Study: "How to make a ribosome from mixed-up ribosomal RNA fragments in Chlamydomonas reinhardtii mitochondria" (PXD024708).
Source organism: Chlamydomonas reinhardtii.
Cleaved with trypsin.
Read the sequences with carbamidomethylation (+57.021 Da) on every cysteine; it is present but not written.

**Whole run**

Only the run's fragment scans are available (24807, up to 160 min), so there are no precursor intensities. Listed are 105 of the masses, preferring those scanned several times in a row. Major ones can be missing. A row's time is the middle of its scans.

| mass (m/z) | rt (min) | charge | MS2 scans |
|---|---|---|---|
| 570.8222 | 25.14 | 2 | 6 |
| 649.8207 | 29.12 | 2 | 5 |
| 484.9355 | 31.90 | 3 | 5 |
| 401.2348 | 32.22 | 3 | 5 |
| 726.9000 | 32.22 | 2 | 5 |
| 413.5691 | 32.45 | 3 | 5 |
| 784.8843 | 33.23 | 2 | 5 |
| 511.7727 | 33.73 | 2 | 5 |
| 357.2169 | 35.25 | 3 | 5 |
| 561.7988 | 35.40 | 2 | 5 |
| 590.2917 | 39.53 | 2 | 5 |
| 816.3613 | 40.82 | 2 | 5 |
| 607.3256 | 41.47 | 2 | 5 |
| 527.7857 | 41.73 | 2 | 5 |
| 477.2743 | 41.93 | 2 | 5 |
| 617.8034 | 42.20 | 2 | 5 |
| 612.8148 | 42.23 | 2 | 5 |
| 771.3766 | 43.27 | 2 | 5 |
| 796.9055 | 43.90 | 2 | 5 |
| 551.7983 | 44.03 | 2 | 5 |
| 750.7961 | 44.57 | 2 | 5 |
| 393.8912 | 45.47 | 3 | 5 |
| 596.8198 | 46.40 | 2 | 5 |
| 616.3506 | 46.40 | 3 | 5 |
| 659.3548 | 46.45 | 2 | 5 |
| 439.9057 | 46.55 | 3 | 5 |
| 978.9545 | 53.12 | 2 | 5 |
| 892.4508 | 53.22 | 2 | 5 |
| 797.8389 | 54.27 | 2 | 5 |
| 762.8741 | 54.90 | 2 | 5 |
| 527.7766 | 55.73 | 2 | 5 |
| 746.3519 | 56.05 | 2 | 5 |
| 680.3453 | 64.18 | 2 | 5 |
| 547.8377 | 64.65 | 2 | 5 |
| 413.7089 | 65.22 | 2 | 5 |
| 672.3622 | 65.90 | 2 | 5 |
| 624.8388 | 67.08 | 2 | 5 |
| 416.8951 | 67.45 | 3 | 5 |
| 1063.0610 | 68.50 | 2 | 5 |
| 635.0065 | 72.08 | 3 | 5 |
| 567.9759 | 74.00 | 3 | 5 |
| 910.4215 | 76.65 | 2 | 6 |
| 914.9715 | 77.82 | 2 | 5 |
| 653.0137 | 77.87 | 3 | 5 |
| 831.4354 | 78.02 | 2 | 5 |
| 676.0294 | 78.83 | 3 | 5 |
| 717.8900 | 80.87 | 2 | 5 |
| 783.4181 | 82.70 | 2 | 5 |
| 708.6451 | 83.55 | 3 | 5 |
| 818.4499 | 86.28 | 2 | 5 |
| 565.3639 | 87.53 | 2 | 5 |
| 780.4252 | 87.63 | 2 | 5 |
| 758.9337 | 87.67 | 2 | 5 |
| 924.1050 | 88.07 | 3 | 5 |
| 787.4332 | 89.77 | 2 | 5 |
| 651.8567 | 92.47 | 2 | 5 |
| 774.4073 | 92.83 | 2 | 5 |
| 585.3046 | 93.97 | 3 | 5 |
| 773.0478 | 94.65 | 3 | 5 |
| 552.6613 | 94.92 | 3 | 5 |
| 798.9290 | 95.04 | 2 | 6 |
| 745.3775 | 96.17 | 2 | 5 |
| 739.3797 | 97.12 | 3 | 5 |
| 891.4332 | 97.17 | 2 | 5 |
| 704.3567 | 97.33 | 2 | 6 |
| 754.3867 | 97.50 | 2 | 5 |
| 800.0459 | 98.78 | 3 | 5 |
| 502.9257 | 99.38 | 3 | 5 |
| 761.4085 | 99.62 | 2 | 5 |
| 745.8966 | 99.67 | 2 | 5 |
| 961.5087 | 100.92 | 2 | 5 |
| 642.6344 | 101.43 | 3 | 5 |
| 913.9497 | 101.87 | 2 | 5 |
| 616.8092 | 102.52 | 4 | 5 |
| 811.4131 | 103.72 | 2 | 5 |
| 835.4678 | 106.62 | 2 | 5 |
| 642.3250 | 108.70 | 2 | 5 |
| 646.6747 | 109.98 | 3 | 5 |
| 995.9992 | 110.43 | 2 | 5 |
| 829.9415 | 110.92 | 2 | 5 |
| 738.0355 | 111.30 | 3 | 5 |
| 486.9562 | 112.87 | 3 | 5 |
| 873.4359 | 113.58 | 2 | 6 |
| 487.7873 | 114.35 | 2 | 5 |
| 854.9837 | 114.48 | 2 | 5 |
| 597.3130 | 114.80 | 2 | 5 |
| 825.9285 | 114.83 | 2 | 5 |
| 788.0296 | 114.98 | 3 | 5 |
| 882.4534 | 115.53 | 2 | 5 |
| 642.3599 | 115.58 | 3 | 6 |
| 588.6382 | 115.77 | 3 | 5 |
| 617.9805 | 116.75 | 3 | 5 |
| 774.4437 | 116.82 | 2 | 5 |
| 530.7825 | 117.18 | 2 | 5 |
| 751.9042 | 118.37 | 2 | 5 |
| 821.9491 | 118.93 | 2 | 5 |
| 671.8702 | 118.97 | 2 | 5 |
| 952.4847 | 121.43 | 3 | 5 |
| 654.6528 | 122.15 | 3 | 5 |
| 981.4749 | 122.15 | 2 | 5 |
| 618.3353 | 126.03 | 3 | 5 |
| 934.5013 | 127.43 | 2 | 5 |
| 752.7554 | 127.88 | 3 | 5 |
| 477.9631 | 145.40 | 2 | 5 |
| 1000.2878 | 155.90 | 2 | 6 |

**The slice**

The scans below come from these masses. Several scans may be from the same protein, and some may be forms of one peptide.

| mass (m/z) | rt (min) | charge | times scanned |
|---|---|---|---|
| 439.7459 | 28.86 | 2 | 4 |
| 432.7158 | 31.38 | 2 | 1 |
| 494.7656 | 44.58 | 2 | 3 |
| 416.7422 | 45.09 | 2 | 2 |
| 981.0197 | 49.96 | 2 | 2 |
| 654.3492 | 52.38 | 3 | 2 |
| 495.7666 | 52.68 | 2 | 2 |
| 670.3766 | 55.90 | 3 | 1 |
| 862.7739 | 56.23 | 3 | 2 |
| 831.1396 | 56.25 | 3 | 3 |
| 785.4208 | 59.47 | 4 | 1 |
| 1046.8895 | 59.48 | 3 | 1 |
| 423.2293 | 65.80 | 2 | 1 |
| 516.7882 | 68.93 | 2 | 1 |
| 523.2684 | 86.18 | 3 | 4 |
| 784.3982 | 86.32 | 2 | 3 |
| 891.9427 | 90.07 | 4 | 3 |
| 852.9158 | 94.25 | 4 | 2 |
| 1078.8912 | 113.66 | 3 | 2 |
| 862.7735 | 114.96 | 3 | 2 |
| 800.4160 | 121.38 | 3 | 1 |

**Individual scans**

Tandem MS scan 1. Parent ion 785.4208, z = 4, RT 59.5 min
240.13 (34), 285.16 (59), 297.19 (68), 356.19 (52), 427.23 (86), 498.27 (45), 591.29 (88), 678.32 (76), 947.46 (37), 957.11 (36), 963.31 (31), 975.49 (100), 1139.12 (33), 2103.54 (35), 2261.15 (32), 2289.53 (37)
Call: AAAAAAAPAKPAATLPPHQVLNMPSLSPTMSR
Conf.: 0.60
Runners-up: something unlisted (confidence 0.40)
Ion assignments:
240.13 34 int(AAP)
285.16 59 b4+
297.19 68 int(PAK)
356.19 52 b5+
427.23 86 b6+
498.27 45 b7+
591.29 88 y5+
678.32 76 y6+
947.46 37 n/a
957.11 36 n/a
963.31 31 n/a
975.49 100 y9+
1139.12 33 n/a
2103.54 35 n/a
2261.15 32 n/a
2289.53 37 n/a

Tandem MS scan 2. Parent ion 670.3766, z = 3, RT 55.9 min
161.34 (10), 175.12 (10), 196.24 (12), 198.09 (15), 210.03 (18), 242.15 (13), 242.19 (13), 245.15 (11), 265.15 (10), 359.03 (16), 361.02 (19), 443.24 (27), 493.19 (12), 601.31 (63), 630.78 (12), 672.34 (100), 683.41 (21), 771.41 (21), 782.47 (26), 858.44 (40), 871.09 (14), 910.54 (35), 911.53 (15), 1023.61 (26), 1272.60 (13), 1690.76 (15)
Call: KLAAELGVQLQSVAGTGPGGR
Conf.: 0.99
Ion assignments:
161.34 10 n/a
175.12 10 y1+
196.24 12 n/a
198.09 15 n/a
210.03 18 n/a
242.15 13 int(QL)
242.19 13 b2+
245.15 11 n/a
265.15 10 n/a
359.03 16 n/a
361.02 19 n/a
443.24 27 y5+
493.19 12 n/a
601.31 63 y7+
630.78 12 n/a
672.34 100 y8+
683.41 21 b7+
771.41 21 y9+
782.47 26 b8+
858.44 40 y10+
871.09 14 n/a
910.54 35 b9+
911.53 15 n/a
1023.61 26 b10+
1272.60 13 n/a
1690.76 15 n/a

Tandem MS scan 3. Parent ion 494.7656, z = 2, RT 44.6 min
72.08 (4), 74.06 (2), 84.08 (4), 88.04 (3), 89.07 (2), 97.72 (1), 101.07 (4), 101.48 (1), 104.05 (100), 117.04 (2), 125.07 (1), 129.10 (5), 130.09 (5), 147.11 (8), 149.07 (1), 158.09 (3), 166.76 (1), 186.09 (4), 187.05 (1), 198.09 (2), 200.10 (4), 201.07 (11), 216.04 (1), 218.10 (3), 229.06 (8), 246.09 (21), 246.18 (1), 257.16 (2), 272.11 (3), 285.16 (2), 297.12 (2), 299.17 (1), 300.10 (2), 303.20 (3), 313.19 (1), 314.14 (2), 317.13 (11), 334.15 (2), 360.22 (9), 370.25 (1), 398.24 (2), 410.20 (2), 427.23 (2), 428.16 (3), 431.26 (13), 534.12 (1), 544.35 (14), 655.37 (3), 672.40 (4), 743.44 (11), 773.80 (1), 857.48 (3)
Call: MNAQLAGGVK
Conf.: 0.99
Ion assignments:
72.08 4 immonium V
74.06 2 n/a
84.08 4 immonium K-NH3
88.04 3 n/a
89.07 2 n/a
97.72 1 n/a
101.07 4 immonium Q
101.48 1 n/a
104.05 100 immonium M
117.04 2 n/a
125.07 1 n/a
129.10 5 y1-H2O+
130.09 5 y1-NH3+
147.11 8 y1+
149.07 1 n/a
158.09 3 int(NA-CO)
166.76 1 n/a
186.09 4 int(NA)
187.05 1 n/a
198.09 2 n/a
200.10 4 int(AQ)
201.07 11 n/a
216.04 1 n/a
218.10 3 a2+
229.06 8 b2-NH3+
246.09 21 b2+
246.18 1 y2+
257.16 2 n/a
272.11 3 n/a
285.16 2 int(AGGV)
297.12 2 n/a
299.17 1 int(LAGG)
300.10 2 b3-NH3+
303.20 3 y3+
313.19 1 int(AQL)
314.14 2 int(NAQ)
317.13 11 b3+
334.15 2 n/a
360.22 9 y4+
370.25 1 n/a
398.24 2 n/a
410.20 2 n/a
427.23 2 int(NAQL)
428.16 3 b4-NH3+
431.26 13 y5+
534.12 1 n/a
544.35 14 y6+
655.37 3 y7-NH3+
672.40 4 y7+
743.44 11 y8+
773.80 1 n/a
857.48 3 y9+

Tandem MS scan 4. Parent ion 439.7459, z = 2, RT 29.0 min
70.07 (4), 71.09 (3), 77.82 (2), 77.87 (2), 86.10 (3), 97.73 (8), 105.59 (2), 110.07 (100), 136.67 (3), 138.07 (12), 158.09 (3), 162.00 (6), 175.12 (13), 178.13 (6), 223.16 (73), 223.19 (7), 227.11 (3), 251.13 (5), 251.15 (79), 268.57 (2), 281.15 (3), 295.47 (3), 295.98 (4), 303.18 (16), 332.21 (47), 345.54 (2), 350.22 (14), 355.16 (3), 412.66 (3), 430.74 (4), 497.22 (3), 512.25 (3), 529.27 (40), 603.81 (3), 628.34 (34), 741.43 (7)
Call: HLVPEGAR
Conf.: 0.99
Ion assignments:
70.07 4 immonium P
71.09 3 n/a
77.82 2 n/a
77.87 2 n/a
86.10 3 immonium L/I
97.73 8 n/a
105.59 2 n/a
110.07 100 immonium H
136.67 3 n/a
138.07 12 n/a
158.09 3 y1-NH3+
162.00 6 n/a
175.12 13 y1+
178.13 6 n/a
223.16 73 a2+
223.19 7 n/a
227.11 3 int(PE)
251.13 5 n/a
251.15 79 b2+
268.57 2 n/a
281.15 3 n/a
295.47 3 n/a
295.98 4 n/a
303.18 16 y3+
332.21 47 b3-H2O+
345.54 2 n/a
350.22 14 b3+
355.16 3 int(PEGA)
412.66 3 n/a
430.74 4 prec-H2O++
497.22 3 n/a
512.25 3 y5-NH3+
529.27 40 y5+
603.81 3 n/a
628.34 34 y6+
741.43 7 y7+

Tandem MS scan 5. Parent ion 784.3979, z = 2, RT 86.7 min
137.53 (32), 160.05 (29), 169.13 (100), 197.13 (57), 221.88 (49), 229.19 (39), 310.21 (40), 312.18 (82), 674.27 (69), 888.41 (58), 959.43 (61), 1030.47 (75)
Call: EVPVLAATLSCDHR
Conf.: 0.90
Ion assignments:
137.53 32 n/a
160.05 29 n/a
169.13 100 int(VP-CO)
197.13 57 int(VP)
221.88 49 n/a
229.19 39 n/a
310.21 40 int(PVL)
312.18 82 y2+
674.27 69 y5+
888.41 58 n/a
959.43 61 y8+
1030.47 75 y9+

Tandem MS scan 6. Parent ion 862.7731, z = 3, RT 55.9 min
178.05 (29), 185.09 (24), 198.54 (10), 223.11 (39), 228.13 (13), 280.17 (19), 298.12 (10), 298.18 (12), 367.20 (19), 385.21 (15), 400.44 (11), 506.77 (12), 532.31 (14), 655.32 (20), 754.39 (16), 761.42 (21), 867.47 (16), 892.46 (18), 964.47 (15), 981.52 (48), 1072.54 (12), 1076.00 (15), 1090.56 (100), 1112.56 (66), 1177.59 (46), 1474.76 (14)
Call: SYPAHVVLNMPSLSPTMTQGNITK
Conf.: 0.90
Ion assignments:
178.05 29 n/a
185.09 24 int(PS)
198.54 10 n/a
223.11 39 a2+
228.13 13 int(LN)
280.17 19 int(PSL-H2O)
298.12 10 n/a
298.18 12 int(PSL)
367.20 19 n/a
385.21 15 int(PSLS)
400.44 11 n/a
506.77 12 n/a
532.31 14 y5+
655.32 20 b6+
754.39 16 b7+
761.42 21 y7+
867.47 16 b8+
892.46 18 y8+
964.47 15 n/a
981.52 48 b9+
1072.54 12 y10-H2O+
1076.00 15 n/a
1090.56 100 y10+
1112.56 66 b10+
1177.59 46 y11+
1474.76 14 y14+

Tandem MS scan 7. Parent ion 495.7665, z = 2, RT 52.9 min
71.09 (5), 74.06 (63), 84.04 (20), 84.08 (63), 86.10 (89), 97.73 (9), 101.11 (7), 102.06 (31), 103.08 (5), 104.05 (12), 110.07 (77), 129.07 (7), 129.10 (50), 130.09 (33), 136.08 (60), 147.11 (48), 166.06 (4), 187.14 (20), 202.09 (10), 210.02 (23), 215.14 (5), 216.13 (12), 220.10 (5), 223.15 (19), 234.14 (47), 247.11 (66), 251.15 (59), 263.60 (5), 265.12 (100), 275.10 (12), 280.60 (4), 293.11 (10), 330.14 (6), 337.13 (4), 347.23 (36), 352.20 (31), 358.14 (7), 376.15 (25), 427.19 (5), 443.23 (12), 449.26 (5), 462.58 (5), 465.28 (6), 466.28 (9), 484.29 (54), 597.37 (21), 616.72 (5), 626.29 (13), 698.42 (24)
Call: EYTIHLSK
Conf.: 0.99
Ion assignments:
71.09 5 n/a
74.06 63 immonium T
84.04 20 immonium E-H2O
84.08 63 immonium K-NH3
86.10 89 immonium L/I
97.73 9 n/a
101.11 7 immonium K
102.06 31 a1+
103.08 5 n/a
104.05 12 n/a
110.07 77 immonium H
129.07 7 n/a
129.10 50 y1-H2O+
130.09 33 y1-NH3+
136.08 60 immonium Y
147.11 48 y1+
166.06 4 n/a
187.14 20 int(TI-CO)
202.09 10 n/a
210.02 23 n/a
215.14 5 int(TI)
216.13 12 y2-H2O+
220.10 5 n/a
223.15 19 int(IH-CO)
234.14 47 y2+
247.11 66 n/a
251.15 59 int(IH)
263.60 5 n/a
265.12 100 a2+
275.10 12 b2-H2O+
280.60 4 n/a
293.11 10 b2+
330.14 6 n/a
337.13 4 n/a
347.23 36 y3+
352.20 31 int(TIH)
358.14 7 n/a
376.15 25 b3-H2O+
427.19 5 n/a
443.23 12 n/a
449.26 5 n/a
462.58 5 n/a
465.28 6 int(TIHL)
466.28 9 y4-H2O+
484.29 54 y4+
597.37 21 y5+
616.72 5 n/a
626.29 13 b5-H2O+
698.42 24 y6+

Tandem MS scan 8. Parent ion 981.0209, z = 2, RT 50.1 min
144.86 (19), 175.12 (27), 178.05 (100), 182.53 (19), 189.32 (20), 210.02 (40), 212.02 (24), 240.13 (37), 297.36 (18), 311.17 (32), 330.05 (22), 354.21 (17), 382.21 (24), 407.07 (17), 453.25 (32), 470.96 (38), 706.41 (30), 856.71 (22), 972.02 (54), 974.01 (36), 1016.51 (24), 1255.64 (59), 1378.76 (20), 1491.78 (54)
Call: AAPAAAPRPAAPSAAATASAGGR
Conf.: 0.90
Ion assignments:
144.86 19 n/a
175.12 27 y1+
178.05 100 n/a
182.53 19 n/a
189.32 20 n/a
210.02 40 n/a
212.02 24 n/a
240.13 37 b3+
297.36 18 n/a
311.17 32 b4+
330.05 22 n/a
354.21 17 a5+
382.21 24 b5+
407.07 17 n/a
453.25 32 b6+
470.96 38 n/a
706.41 30 b8+
856.71 22 n/a
972.02 54 prec-H2O++
974.01 36 n/a
1016.51 24 y12+
1255.64 59 y15+
1378.76 20 n/a
1491.78 54 y17-NH3+

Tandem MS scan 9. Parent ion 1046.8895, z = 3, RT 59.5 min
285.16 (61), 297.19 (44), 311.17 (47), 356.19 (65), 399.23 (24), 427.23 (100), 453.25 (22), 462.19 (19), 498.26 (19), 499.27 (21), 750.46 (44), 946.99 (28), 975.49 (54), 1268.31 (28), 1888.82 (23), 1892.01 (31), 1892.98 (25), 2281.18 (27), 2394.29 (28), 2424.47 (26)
Call: AAAAAAAPAKPAATLPPHQVLNMPSLSPTMSR
Conf.: 0.60
Runners-up: something unlisted (confidence 0.40)
Ion assignments:
285.16 61 b4+
297.19 44 int(PAK)
311.17 47 int(AAAP)
356.19 65 b5+
399.23 24 a6+
427.23 100 b6+
453.25 22 n/a
462.19 19 n/a
498.26 19 b7+
499.27 21 n/a
750.46 44 n/a
946.99 28 n/a
975.49 54 y9+
1268.31 28 n/a
1888.82 23 n/a
1892.01 31 n/a
1892.98 25 n/a
2281.18 27 n/a
2394.29 28 n/a
2424.47 26 n/a

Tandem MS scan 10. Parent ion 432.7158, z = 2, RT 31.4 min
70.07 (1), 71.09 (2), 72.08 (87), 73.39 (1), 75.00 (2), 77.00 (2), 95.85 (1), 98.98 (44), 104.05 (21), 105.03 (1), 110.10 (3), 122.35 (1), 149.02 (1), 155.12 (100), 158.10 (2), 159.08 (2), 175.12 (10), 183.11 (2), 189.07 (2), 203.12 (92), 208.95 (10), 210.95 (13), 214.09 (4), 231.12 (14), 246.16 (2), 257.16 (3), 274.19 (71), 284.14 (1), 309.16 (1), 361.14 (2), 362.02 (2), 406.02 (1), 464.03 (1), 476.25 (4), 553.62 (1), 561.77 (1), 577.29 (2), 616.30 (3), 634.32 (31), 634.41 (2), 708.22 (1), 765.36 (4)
Call: VMGTSDVR
Conf.: 0.99
Ion assignments:
70.07 1 n/a
71.09 2 n/a
72.08 87 immonium V
73.39 1 n/a
75.00 2 n/a
77.00 2 n/a
95.85 1 n/a
98.98 44 n/a
104.05 21 immonium M
105.03 1 n/a
110.10 3 n/a
122.35 1 n/a
149.02 1 n/a
155.12 100 n/a
158.10 2 n/a
159.08 2 int(GT)
175.12 10 y1+
183.11 2 n/a
189.07 2 int(MG)
203.12 92 a2+
208.95 10 n/a
210.95 13 n/a
214.09 4 n/a
231.12 14 b2+
246.16 2 n/a
257.16 3 y2-NH3+
274.19 71 y2+
284.14 1 n/a
309.16 1 n/a
361.14 2 int(GTSD)
362.02 2 n/a
406.02 1 n/a
464.03 1 n/a
476.25 4 y4+
553.62 1 n/a
561.77 1 n/a
577.29 2 y5+
616.30 3 y6-H2O+
634.32 31 y6+
634.41 2 n/a
708.22 1 n/a
765.36 4 y7+

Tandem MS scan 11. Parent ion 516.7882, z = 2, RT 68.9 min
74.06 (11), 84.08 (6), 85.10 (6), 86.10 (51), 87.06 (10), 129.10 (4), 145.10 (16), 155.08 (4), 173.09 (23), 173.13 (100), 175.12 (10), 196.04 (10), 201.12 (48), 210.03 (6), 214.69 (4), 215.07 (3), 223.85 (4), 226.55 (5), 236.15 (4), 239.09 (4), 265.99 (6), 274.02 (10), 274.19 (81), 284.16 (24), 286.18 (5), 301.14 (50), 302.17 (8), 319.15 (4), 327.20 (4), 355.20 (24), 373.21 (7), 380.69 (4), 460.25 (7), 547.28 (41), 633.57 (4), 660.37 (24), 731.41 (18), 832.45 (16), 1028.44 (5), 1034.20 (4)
Call: SLTAISADVR
Conf.: 0.99
Ion assignments:
74.06 11 immonium T
84.08 6 n/a
85.10 6 n/a
86.10 51 immonium L/I
87.06 10 n/a
129.10 4 n/a
145.10 16 int(TA-CO)
155.08 4 int(TA-H2O)
173.09 23 int(TA)
173.13 100 a2+
175.12 10 y1+
196.04 10 n/a
201.12 48 b2+
210.03 6 n/a
214.69 4 n/a
215.07 3 n/a
223.85 4 n/a
226.55 5 n/a
236.15 4 n/a
239.09 4 n/a
265.99 6 n/a
274.02 10 n/a
274.19 81 y2+
284.16 24 b3-H2O+
286.18 5 int(LTA)
301.14 50 n/a
302.17 8 b3+
319.15 4 n/a
327.20 4 n/a
355.20 24 b4-H2O+
373.21 7 b4+
380.69 4 n/a
460.25 7 y4+
547.28 41 y5+
633.57 4 n/a
660.37 24 y6+
731.41 18 y7+
832.45 16 y8+
1028.44 5 n/a
1034.20 4 n/a

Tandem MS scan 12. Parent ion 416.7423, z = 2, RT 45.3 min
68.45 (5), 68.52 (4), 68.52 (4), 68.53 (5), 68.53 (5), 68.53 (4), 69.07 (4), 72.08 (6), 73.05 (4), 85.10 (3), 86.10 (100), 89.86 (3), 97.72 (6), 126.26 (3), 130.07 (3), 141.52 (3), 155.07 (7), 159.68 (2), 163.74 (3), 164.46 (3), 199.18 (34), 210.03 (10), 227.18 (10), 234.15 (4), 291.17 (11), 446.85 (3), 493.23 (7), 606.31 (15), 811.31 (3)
Call: ILLSDGSK
Conf.: 0.95
Ion assignments:
68.45 5 n/a
68.52 4 n/a
68.52 4 n/a
68.53 5 n/a
68.53 5 n/a
68.53 4 n/a
69.07 4 n/a
72.08 6 n/a
73.05 4 n/a
85.10 3 n/a
86.10 100 immonium L/I
89.86 3 n/a
97.72 6 n/a
126.26 3 n/a
130.07 3 n/a
141.52 3 n/a
155.07 7 n/a
159.68 2 n/a
163.74 3 n/a
164.46 3 n/a
199.18 34 a2+
210.03 10 n/a
227.18 10 b2+
234.15 4 y2+
291.17 11 y3+
446.85 3 n/a
493.23 7 y5+
606.31 15 y6+
811.31 3 n/a

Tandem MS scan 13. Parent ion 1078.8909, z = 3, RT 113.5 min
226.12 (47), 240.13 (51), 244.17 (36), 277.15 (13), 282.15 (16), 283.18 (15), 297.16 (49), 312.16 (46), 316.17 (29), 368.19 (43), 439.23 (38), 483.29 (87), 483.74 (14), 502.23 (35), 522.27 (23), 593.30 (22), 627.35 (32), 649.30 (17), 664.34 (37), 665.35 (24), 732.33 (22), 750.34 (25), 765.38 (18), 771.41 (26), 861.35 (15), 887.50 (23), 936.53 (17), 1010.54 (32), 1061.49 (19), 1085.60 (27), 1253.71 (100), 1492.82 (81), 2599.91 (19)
Call: ETVPAFADFTPGAPQAAAPAAPAPTPAHVPAAPK
Conf.: 0.60
Runners-up: something unlisted (confidence 0.40)
Ion assignments:
226.12 47 int(PQ)
240.13 51 int(AAP)
244.17 36 y2+
277.15 13 n/a
282.15 16 n/a
283.18 15 y6-NH3++
297.16 49 int(APQ)
312.16 46 b3-H2O+
316.17 29 int(PAF)
368.19 43 int(APQA)
439.23 38 int(PQAAA)
483.29 87 y5+
483.74 14 n/a
502.23 35 int(PAFAD)
522.27 23 int(PGAPQA)
593.30 22 n/a
627.35 32 y13++
649.30 17 int(PAFADF)
664.34 37 n/a
665.35 24 n/a
732.33 22 n/a
750.34 25 n/a
765.38 18 n/a
771.41 26 n/a
861.35 15 n/a
887.50 23 y9+
936.53 17 n/a
1010.54 32 n/a
1061.49 19 b10-H2O+
1085.60 27 y11+
1253.71 100 y13+
1492.82 81 y16+
2599.91 19 n/a

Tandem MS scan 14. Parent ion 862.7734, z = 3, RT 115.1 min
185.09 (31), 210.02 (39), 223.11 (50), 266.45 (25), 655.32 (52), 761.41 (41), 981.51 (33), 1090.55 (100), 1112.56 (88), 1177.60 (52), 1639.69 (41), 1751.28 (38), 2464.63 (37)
The same precursor as scan 6, but 59 min later. Recurring here: scan 6's b6+, b9+, b10+, y7+, y10+ and y11+.
Call: SYPAHVVLNMPSLSPTMTQGNITK
Conf.: 0.90
Ion assignments:
185.09 31 int(PS)
210.02 39 n/a
223.11 50 a2+
266.45 25 n/a
655.32 52 b6+
761.41 41 y7+
981.51 33 b9+
1090.55 100 y10+
1112.56 88 b10+
1177.60 52 y11+
1639.69 41 n/a
1751.28 38 n/a
2464.63 37 n/a

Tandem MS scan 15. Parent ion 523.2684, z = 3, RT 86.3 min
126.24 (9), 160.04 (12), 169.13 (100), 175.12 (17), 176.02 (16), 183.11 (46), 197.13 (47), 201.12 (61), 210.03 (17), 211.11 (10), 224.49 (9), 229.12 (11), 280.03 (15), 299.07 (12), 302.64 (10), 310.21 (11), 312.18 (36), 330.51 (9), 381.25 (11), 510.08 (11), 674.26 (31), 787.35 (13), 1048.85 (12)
Call: EVPVLAATLSCDHR
Conf.: 0.90
Ion assignments:
126.24 9 n/a
160.04 12 n/a
169.13 100 n/a
175.12 17 y1+
176.02 16 n/a
183.11 46 n/a
197.13 47 n/a
201.12 61 a2+
210.03 17 n/a
211.11 10 b2-H2O+
224.49 9 n/a
229.12 11 b2+
280.03 15 n/a
299.07 12 n/a
302.64 10 n/a
310.21 11 int(PVL)
312.18 36 y2+
330.51 9 n/a
381.25 11 n/a
510.08 11 n/a
674.26 31 y5+
787.35 13 y6+
1048.85 12 n/a

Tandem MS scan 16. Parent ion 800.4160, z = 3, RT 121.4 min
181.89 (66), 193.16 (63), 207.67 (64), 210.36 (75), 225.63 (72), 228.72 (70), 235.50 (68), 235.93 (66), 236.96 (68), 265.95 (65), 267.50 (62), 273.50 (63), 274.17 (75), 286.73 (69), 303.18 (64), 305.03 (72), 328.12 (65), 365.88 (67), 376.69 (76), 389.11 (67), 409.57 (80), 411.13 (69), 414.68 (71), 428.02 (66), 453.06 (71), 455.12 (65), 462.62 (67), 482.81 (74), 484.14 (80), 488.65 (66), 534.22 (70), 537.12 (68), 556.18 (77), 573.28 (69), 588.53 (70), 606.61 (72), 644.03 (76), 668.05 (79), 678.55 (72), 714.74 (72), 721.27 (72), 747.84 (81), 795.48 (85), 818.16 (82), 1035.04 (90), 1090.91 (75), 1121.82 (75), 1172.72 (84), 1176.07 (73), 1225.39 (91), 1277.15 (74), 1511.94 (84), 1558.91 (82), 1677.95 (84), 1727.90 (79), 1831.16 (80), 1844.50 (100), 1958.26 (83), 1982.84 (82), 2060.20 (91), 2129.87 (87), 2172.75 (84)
Call: MLDMGFEPQ(deam)IRDVVRALPPGR as its M+1 isotope
Conf.: 0.55
Runners-up: MLDMGFEPQIRDVVRALPPGR as its M+2 isotope (confidence 0.05); something unlisted (confidence 0.40)
The extra dalton could be deamidation or an isotope peak.
Ion assignments for the first candidate:
181.89 66 n/a
193.16 63 n/a
207.67 64 n/a
210.36 75 n/a
225.63 72 n/a
228.72 70 n/a
235.50 68 n/a
235.93 66 n/a
236.96 68 n/a
265.95 65 n/a
267.50 62 n/a
273.50 63 n/a
274.17 75 n/a
286.73 69 n/a
303.18 64 n/a
305.03 72 n/a
328.12 65 n/a
365.88 67 n/a
376.69 76 n/a
389.11 67 n/a
409.57 80 n/a
411.13 69 n/a
414.68 71 n/a
428.02 66 n/a
453.06 71 n/a
455.12 65 n/a
462.62 67 n/a
482.81 74 y9++
484.14 80 n/a
488.65 66 n/a
534.22 70 n/a
537.12 68 n/a
556.18 77 n/a
573.28 69 n/a
588.53 70 n/a
606.61 72 n/a
644.03 76 n/a
668.05 79 n/a
678.55 72 n/a
714.74 72 n/a
721.27 72 n/a
747.84 81 n/a
795.48 85 n/a
818.16 82 n/a
1035.04 90 n/a
1090.91 75 n/a
1121.82 75 n/a
1172.72 84 n/a
1176.07 73 n/a
1225.39 91 n/a
1277.15 74 n/a
1511.94 84 n/a
1558.91 82 n/a
1677.95 84 n/a
1727.90 79 n/a
1831.16 80 n/a
1844.50 100 n/a
1958.26 83 n/a
1982.84 82 n/a
2060.20 91 n/a
2129.87 87 n/a
2172.75 84 n/a

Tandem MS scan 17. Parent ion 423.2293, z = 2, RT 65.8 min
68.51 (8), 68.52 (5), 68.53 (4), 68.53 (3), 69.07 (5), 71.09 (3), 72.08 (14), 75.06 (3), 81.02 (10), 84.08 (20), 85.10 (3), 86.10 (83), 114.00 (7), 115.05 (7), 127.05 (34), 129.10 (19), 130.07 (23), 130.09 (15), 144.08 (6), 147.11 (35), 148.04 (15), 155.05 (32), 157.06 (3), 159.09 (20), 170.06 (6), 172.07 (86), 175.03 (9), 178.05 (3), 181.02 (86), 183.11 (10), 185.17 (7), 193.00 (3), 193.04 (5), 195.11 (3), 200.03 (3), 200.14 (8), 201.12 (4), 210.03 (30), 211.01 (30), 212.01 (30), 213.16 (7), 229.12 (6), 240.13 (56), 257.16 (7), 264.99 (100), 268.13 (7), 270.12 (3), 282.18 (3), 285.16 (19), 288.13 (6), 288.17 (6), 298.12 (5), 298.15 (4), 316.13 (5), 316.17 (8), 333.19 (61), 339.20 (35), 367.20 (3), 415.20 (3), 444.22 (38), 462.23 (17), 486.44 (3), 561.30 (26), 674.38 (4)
Call: GNIVEWK
Conf.: 0.98
Ion assignments:
68.51 8 n/a
68.52 5 n/a
68.53 4 n/a
68.53 3 n/a
69.07 5 n/a
71.09 3 n/a
72.08 14 immonium V
75.06 3 n/a
81.02 10 n/a
84.08 20 immonium K-NH3
85.10 3 n/a
86.10 83 immonium L/I
114.00 7 n/a
115.05 7 n/a
127.05 34 n/a
129.10 19 y1-H2O+
130.07 23 n/a
130.09 15 y1-NH3+
144.08 6 a2+
147.11 35 y1+
148.04 15 n/a
155.05 32 b2-NH3+
157.06 3 n/a
159.09 20 immonium W
170.06 6 n/a
172.07 86 b2+
175.03 9 n/a
178.05 3 n/a
181.02 86 n/a
183.11 10 n/a
185.17 7 int(IV-CO)
193.00 3 n/a
193.04 5 n/a
195.11 3 n/a
200.03 3 n/a
200.14 8 n/a
201.12 4 int(VE-CO)
210.03 30 n/a
211.01 30 n/a
212.01 30 n/a
213.16 7 int(IV)
229.12 6 int(VE)
240.13 56 n/a
257.16 7 a3+
264.99 100 n/a
268.13 7 b3-NH3+
270.12 3 n/a
282.18 3 n/a
285.16 19 b3+
288.13 6 int(EW-CO)
288.17 6 n/a
298.12 5 int(EW-H2O)
298.15 4 n/a
316.13 5 int(EW)
316.17 8 y2-NH3+
333.19 61 y2+
339.20 35 n/a
367.20 3 b4-NH3+
415.20 3 int(VEW)
444.22 38 y3-H2O+
462.23 17 y3+
486.44 3 n/a
561.30 26 y4+
674.38 4 y5+

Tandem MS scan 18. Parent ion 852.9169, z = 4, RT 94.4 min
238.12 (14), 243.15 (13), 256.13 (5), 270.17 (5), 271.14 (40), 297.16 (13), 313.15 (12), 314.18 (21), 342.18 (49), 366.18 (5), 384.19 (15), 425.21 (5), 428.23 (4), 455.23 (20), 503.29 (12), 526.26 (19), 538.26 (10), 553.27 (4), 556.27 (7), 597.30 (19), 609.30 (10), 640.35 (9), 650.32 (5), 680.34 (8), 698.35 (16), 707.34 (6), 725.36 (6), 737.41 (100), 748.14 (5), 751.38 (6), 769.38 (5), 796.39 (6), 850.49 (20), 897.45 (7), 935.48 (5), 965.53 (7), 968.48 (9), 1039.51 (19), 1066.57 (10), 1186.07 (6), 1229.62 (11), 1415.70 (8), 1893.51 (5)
Call: GAAAAPSAGAATAAPSAGAAAAAGTEGEYTDIPHSQIR
Conf.: 0.90
Ion assignments:
238.12 14 int(APS-H2O)
243.15 13 y4-H2O++
256.13 5 int(APS)
270.17 5 n/a
271.14 40 b4+
297.16 13 n/a
313.15 12 int(PSAG)
314.18 21 a5+
342.18 49 b5+
366.18 5 n/a
384.19 15 int(PSAGA)
425.21 5 n/a
428.23 4 n/a
455.23 20 int(PSAGAA)
503.29 12 y4+
526.26 19 b7+
538.26 10 n/a
553.27 4 n/a
556.27 7 n/a
597.30 19 b8+
609.30 10 n/a
640.35 9 y5+
650.32 5 n/a
680.34 8 n/a
698.35 16 n/a
707.34 6 b10-H2O+
725.36 6 b10+
737.41 100 y6+
748.14 5 n/a
751.38 6 n/a
769.38 5 n/a
796.39 6 b11+
850.49 20 y7+
897.45 7 b12+
935.48 5 n/a
965.53 7 y8+
968.48 9 b13+
1039.51 19 b14+
1066.57 10 y9+
1186.07 6 n/a
1229.62 11 y10+
1415.70 8 y12+
1893.51 5 n/a

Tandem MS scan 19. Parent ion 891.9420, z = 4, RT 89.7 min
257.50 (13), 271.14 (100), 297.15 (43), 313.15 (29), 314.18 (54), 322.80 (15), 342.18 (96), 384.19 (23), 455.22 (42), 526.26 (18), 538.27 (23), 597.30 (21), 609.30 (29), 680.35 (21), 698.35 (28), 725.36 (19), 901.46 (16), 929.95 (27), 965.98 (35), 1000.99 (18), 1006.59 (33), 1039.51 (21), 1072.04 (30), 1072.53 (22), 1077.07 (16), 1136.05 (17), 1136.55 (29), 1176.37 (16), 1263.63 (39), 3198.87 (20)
Compared with scan 18, this peptide measures about 156.10 Da heavier. Shared peaks include that scan's b4+, b5+, b7+, b8+, b10+ and b14+. Shifted by that mass: that scan's y7+ to 1006.59 (y8+ here).
Call: GAAAAPSAGAATAAPSAGAAAAAGTEGEYTDIPHSQIRR
Conf.: 0.90
Ion assignments:
257.50 13 n/a
271.14 100 b4+
297.15 43 n/a
313.15 29 int(PSAG)
314.18 54 a5+
322.80 15 n/a
342.18 96 b5+
384.19 23 int(PSAGA)
455.22 42 int(PSAGAA)
526.26 18 b7+
538.27 23 n/a
597.30 21 b8+
609.30 29 n/a
680.35 21 n/a
698.35 28 n/a
725.36 19 b10+
901.46 16 y15++
929.95 27 y16++
965.98 35 n/a
1000.99 18 y18++
1006.59 33 y8+
1039.51 21 b14+
1072.04 30 y20++
1072.53 22 n/a
1077.07 16 n/a
1136.05 17 y22++
1136.55 29 b15+
1176.37 16 n/a
1263.63 39 y25++
3198.87 20 n/a

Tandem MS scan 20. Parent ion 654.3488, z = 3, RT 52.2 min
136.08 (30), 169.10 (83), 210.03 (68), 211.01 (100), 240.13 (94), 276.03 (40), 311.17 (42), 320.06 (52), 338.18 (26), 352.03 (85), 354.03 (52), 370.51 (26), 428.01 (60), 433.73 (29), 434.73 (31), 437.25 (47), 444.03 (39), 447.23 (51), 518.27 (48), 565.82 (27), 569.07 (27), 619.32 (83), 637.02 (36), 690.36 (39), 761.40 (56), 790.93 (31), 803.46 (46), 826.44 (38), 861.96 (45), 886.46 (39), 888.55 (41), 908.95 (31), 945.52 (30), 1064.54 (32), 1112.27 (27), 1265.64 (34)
Call: AAPAAAPRPAAPSAAATASAGGR
Conf.: 0.90
Ion assignments:
136.08 30 n/a
169.10 83 n/a
210.03 68 n/a
211.01 100 n/a
240.13 94 b3+
276.03 40 n/a
311.17 42 b4+
320.06 52 n/a
338.18 26 n/a
352.03 85 n/a
354.03 52 n/a
370.51 26 n/a
428.01 60 n/a
433.73 29 n/a
434.73 31 n/a
437.25 47 n/a
444.03 39 n/a
447.23 51 y5+
518.27 48 y6+
565.82 27 n/a
569.07 27 n/a
619.32 83 y7+
637.02 36 n/a
690.36 39 y8+
761.40 56 y9+
790.93 31 n/a
803.46 46 b9+
826.44 38 n/a
861.96 45 n/a
886.46 39 n/a
888.55 41 n/a
908.95 31 n/a
945.52 30 b11+
1064.54 32 n/a
1112.27 27 n/a
1265.64 34 n/a

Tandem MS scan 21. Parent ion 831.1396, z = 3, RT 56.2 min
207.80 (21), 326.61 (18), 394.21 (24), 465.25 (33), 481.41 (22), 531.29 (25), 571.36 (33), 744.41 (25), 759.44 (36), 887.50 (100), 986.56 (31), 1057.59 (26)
Call: QFAAIVNPPQAAILAVGASTPTVVR
Conf.: 0.90
Ion assignments:
207.80 21 n/a
326.61 18 n/a
394.21 24 int(PPQA)
465.25 33 int(PPQAA)
481.41 22 n/a
531.29 25 b5+
571.36 33 y5+
744.41 25 b7+
759.44 36 y7+
887.50 100 y9+
986.56 31 y10+
1057.59 26 y11+

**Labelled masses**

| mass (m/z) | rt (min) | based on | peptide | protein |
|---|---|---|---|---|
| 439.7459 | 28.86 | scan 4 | HLVPEGAR | Acetyltransferase component of pyruvate dehydrogenase complex (A0A2K3DCF4) |
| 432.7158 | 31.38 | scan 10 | VMGTSDVR | RPL31 |
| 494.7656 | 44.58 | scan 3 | MNAQLAGGVK | Acetyltransferase component of pyruvate dehydrogenase complex (A0A2K3DCF4) |
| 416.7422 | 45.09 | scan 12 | ILLSDGSK | Acetyltransferase component of pyruvate dehydrogenase complex (A0A2K3DCF4) |
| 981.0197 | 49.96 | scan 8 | AAPAAAPRPAAPSAAATASAGGR | Acetyltransferase component of pyruvate dehydrogenase complex (A0A2K3DCF4) |
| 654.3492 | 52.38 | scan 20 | AAPAAAPRPAAPSAAATASAGGR | Acetyltransferase component of pyruvate dehydrogenase complex (A0A2K3DCF4) |
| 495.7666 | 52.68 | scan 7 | EYTIHLSK | RPL31 |
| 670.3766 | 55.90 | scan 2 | KLAAELGVQLQSVAGTGPGGR | Acetyltransferase component of pyruvate dehydrogenase complex (A0A2K3DCF4) |
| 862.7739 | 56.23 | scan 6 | SYPAHVVLNMPSLSPTMTQGNITK | Acetyltransferase component of pyruvate dehydrogenase complex (A0A2K3DCF4) |
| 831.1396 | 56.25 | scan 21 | QFAAIVNPPQAAILAVGASTPTVVR | Acetyltransferase component of pyruvate dehydrogenase complex (A0A2K3DCF4) |
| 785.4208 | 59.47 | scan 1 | AAAAAAAPAKPAATLPPHQVLNMPSLSPTMSR (uncertain) | Acetyltransferase component of pyruvate dehydrogenase complex (A0A2K3DCF4), if the peptide is right |
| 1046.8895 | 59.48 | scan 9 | AAAAAAAPAKPAATLPPHQVLNMPSLSPTMSR (uncertain) | Acetyltransferase component of pyruvate dehydrogenase complex (A0A2K3DCF4), if the peptide is right |
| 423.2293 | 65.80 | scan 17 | GNIVEWK | Acetyltransferase component of pyruvate dehydrogenase complex (A0A2K3DCF4) |
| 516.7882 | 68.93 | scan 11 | SLTAISADVR | Acetyltransferase component of pyruvate dehydrogenase complex (A0A2K3DCF4) |
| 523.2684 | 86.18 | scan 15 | EVPVLAATLSCDHR | Acetyltransferase component of pyruvate dehydrogenase complex (A0A2K3DCF4) |
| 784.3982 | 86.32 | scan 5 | EVPVLAATLSCDHR | Acetyltransferase component of pyruvate dehydrogenase complex (A0A2K3DCF4) |
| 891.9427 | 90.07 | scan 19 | GAAAAPSAGAATAAPSAGAAAAAGTEGEYTDIPHSQIRR | Acetyltransferase component of pyruvate dehydrogenase complex (A0A2K3DCF4) |
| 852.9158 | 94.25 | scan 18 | GAAAAPSAGAATAAPSAGAAAAAGTEGEYTDIPHSQIR | Acetyltransferase component of pyruvate dehydrogenase complex (A0A2K3DCF4) |
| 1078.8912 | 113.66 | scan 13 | ETVPAFADFTPGAPQAAAPAAPAPTPAHVPAAPK (uncertain) | Acetyltransferase component of pyruvate dehydrogenase complex (A0A2K3DCF4), if the peptide is right |
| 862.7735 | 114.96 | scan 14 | SYPAHVVLNMPSLSPTMTQGNITK | Acetyltransferase component of pyruvate dehydrogenase complex (A0A2K3DCF4) |
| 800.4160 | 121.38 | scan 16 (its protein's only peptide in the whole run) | MLDMGFEPQ(deam)IRDVVRALPPGR as its M+1 isotope (uncertain) | RNA helicase (A0A2K3DQE6), if the peptide is right (rests on one peptide) |

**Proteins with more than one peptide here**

- Scans 2, 3, 4, 5, 6, 8, 11, 12, 14, 15, 17, 18, 19, 20 and 21: 12 peptides of Acetyltransferase component of pyruvate dehydrogenase complex (CHLRE_09g386735v5, A0A2K3DCF4). These scans cover residues 50-73, 111-118, 196-202, 238-245, 295-317, 326-346, 358-396, 430-439, 510-519, 552-576 and 584-597 of its 623 residues. Scans 1, 9 and 13 may belong here too.
- Scans 7 and 10: 2 peptides of Large ribosomal subunit protein eL31 (RPL31, P45841). These scans cover residues 15-22 and 47-54 of its 116 residues.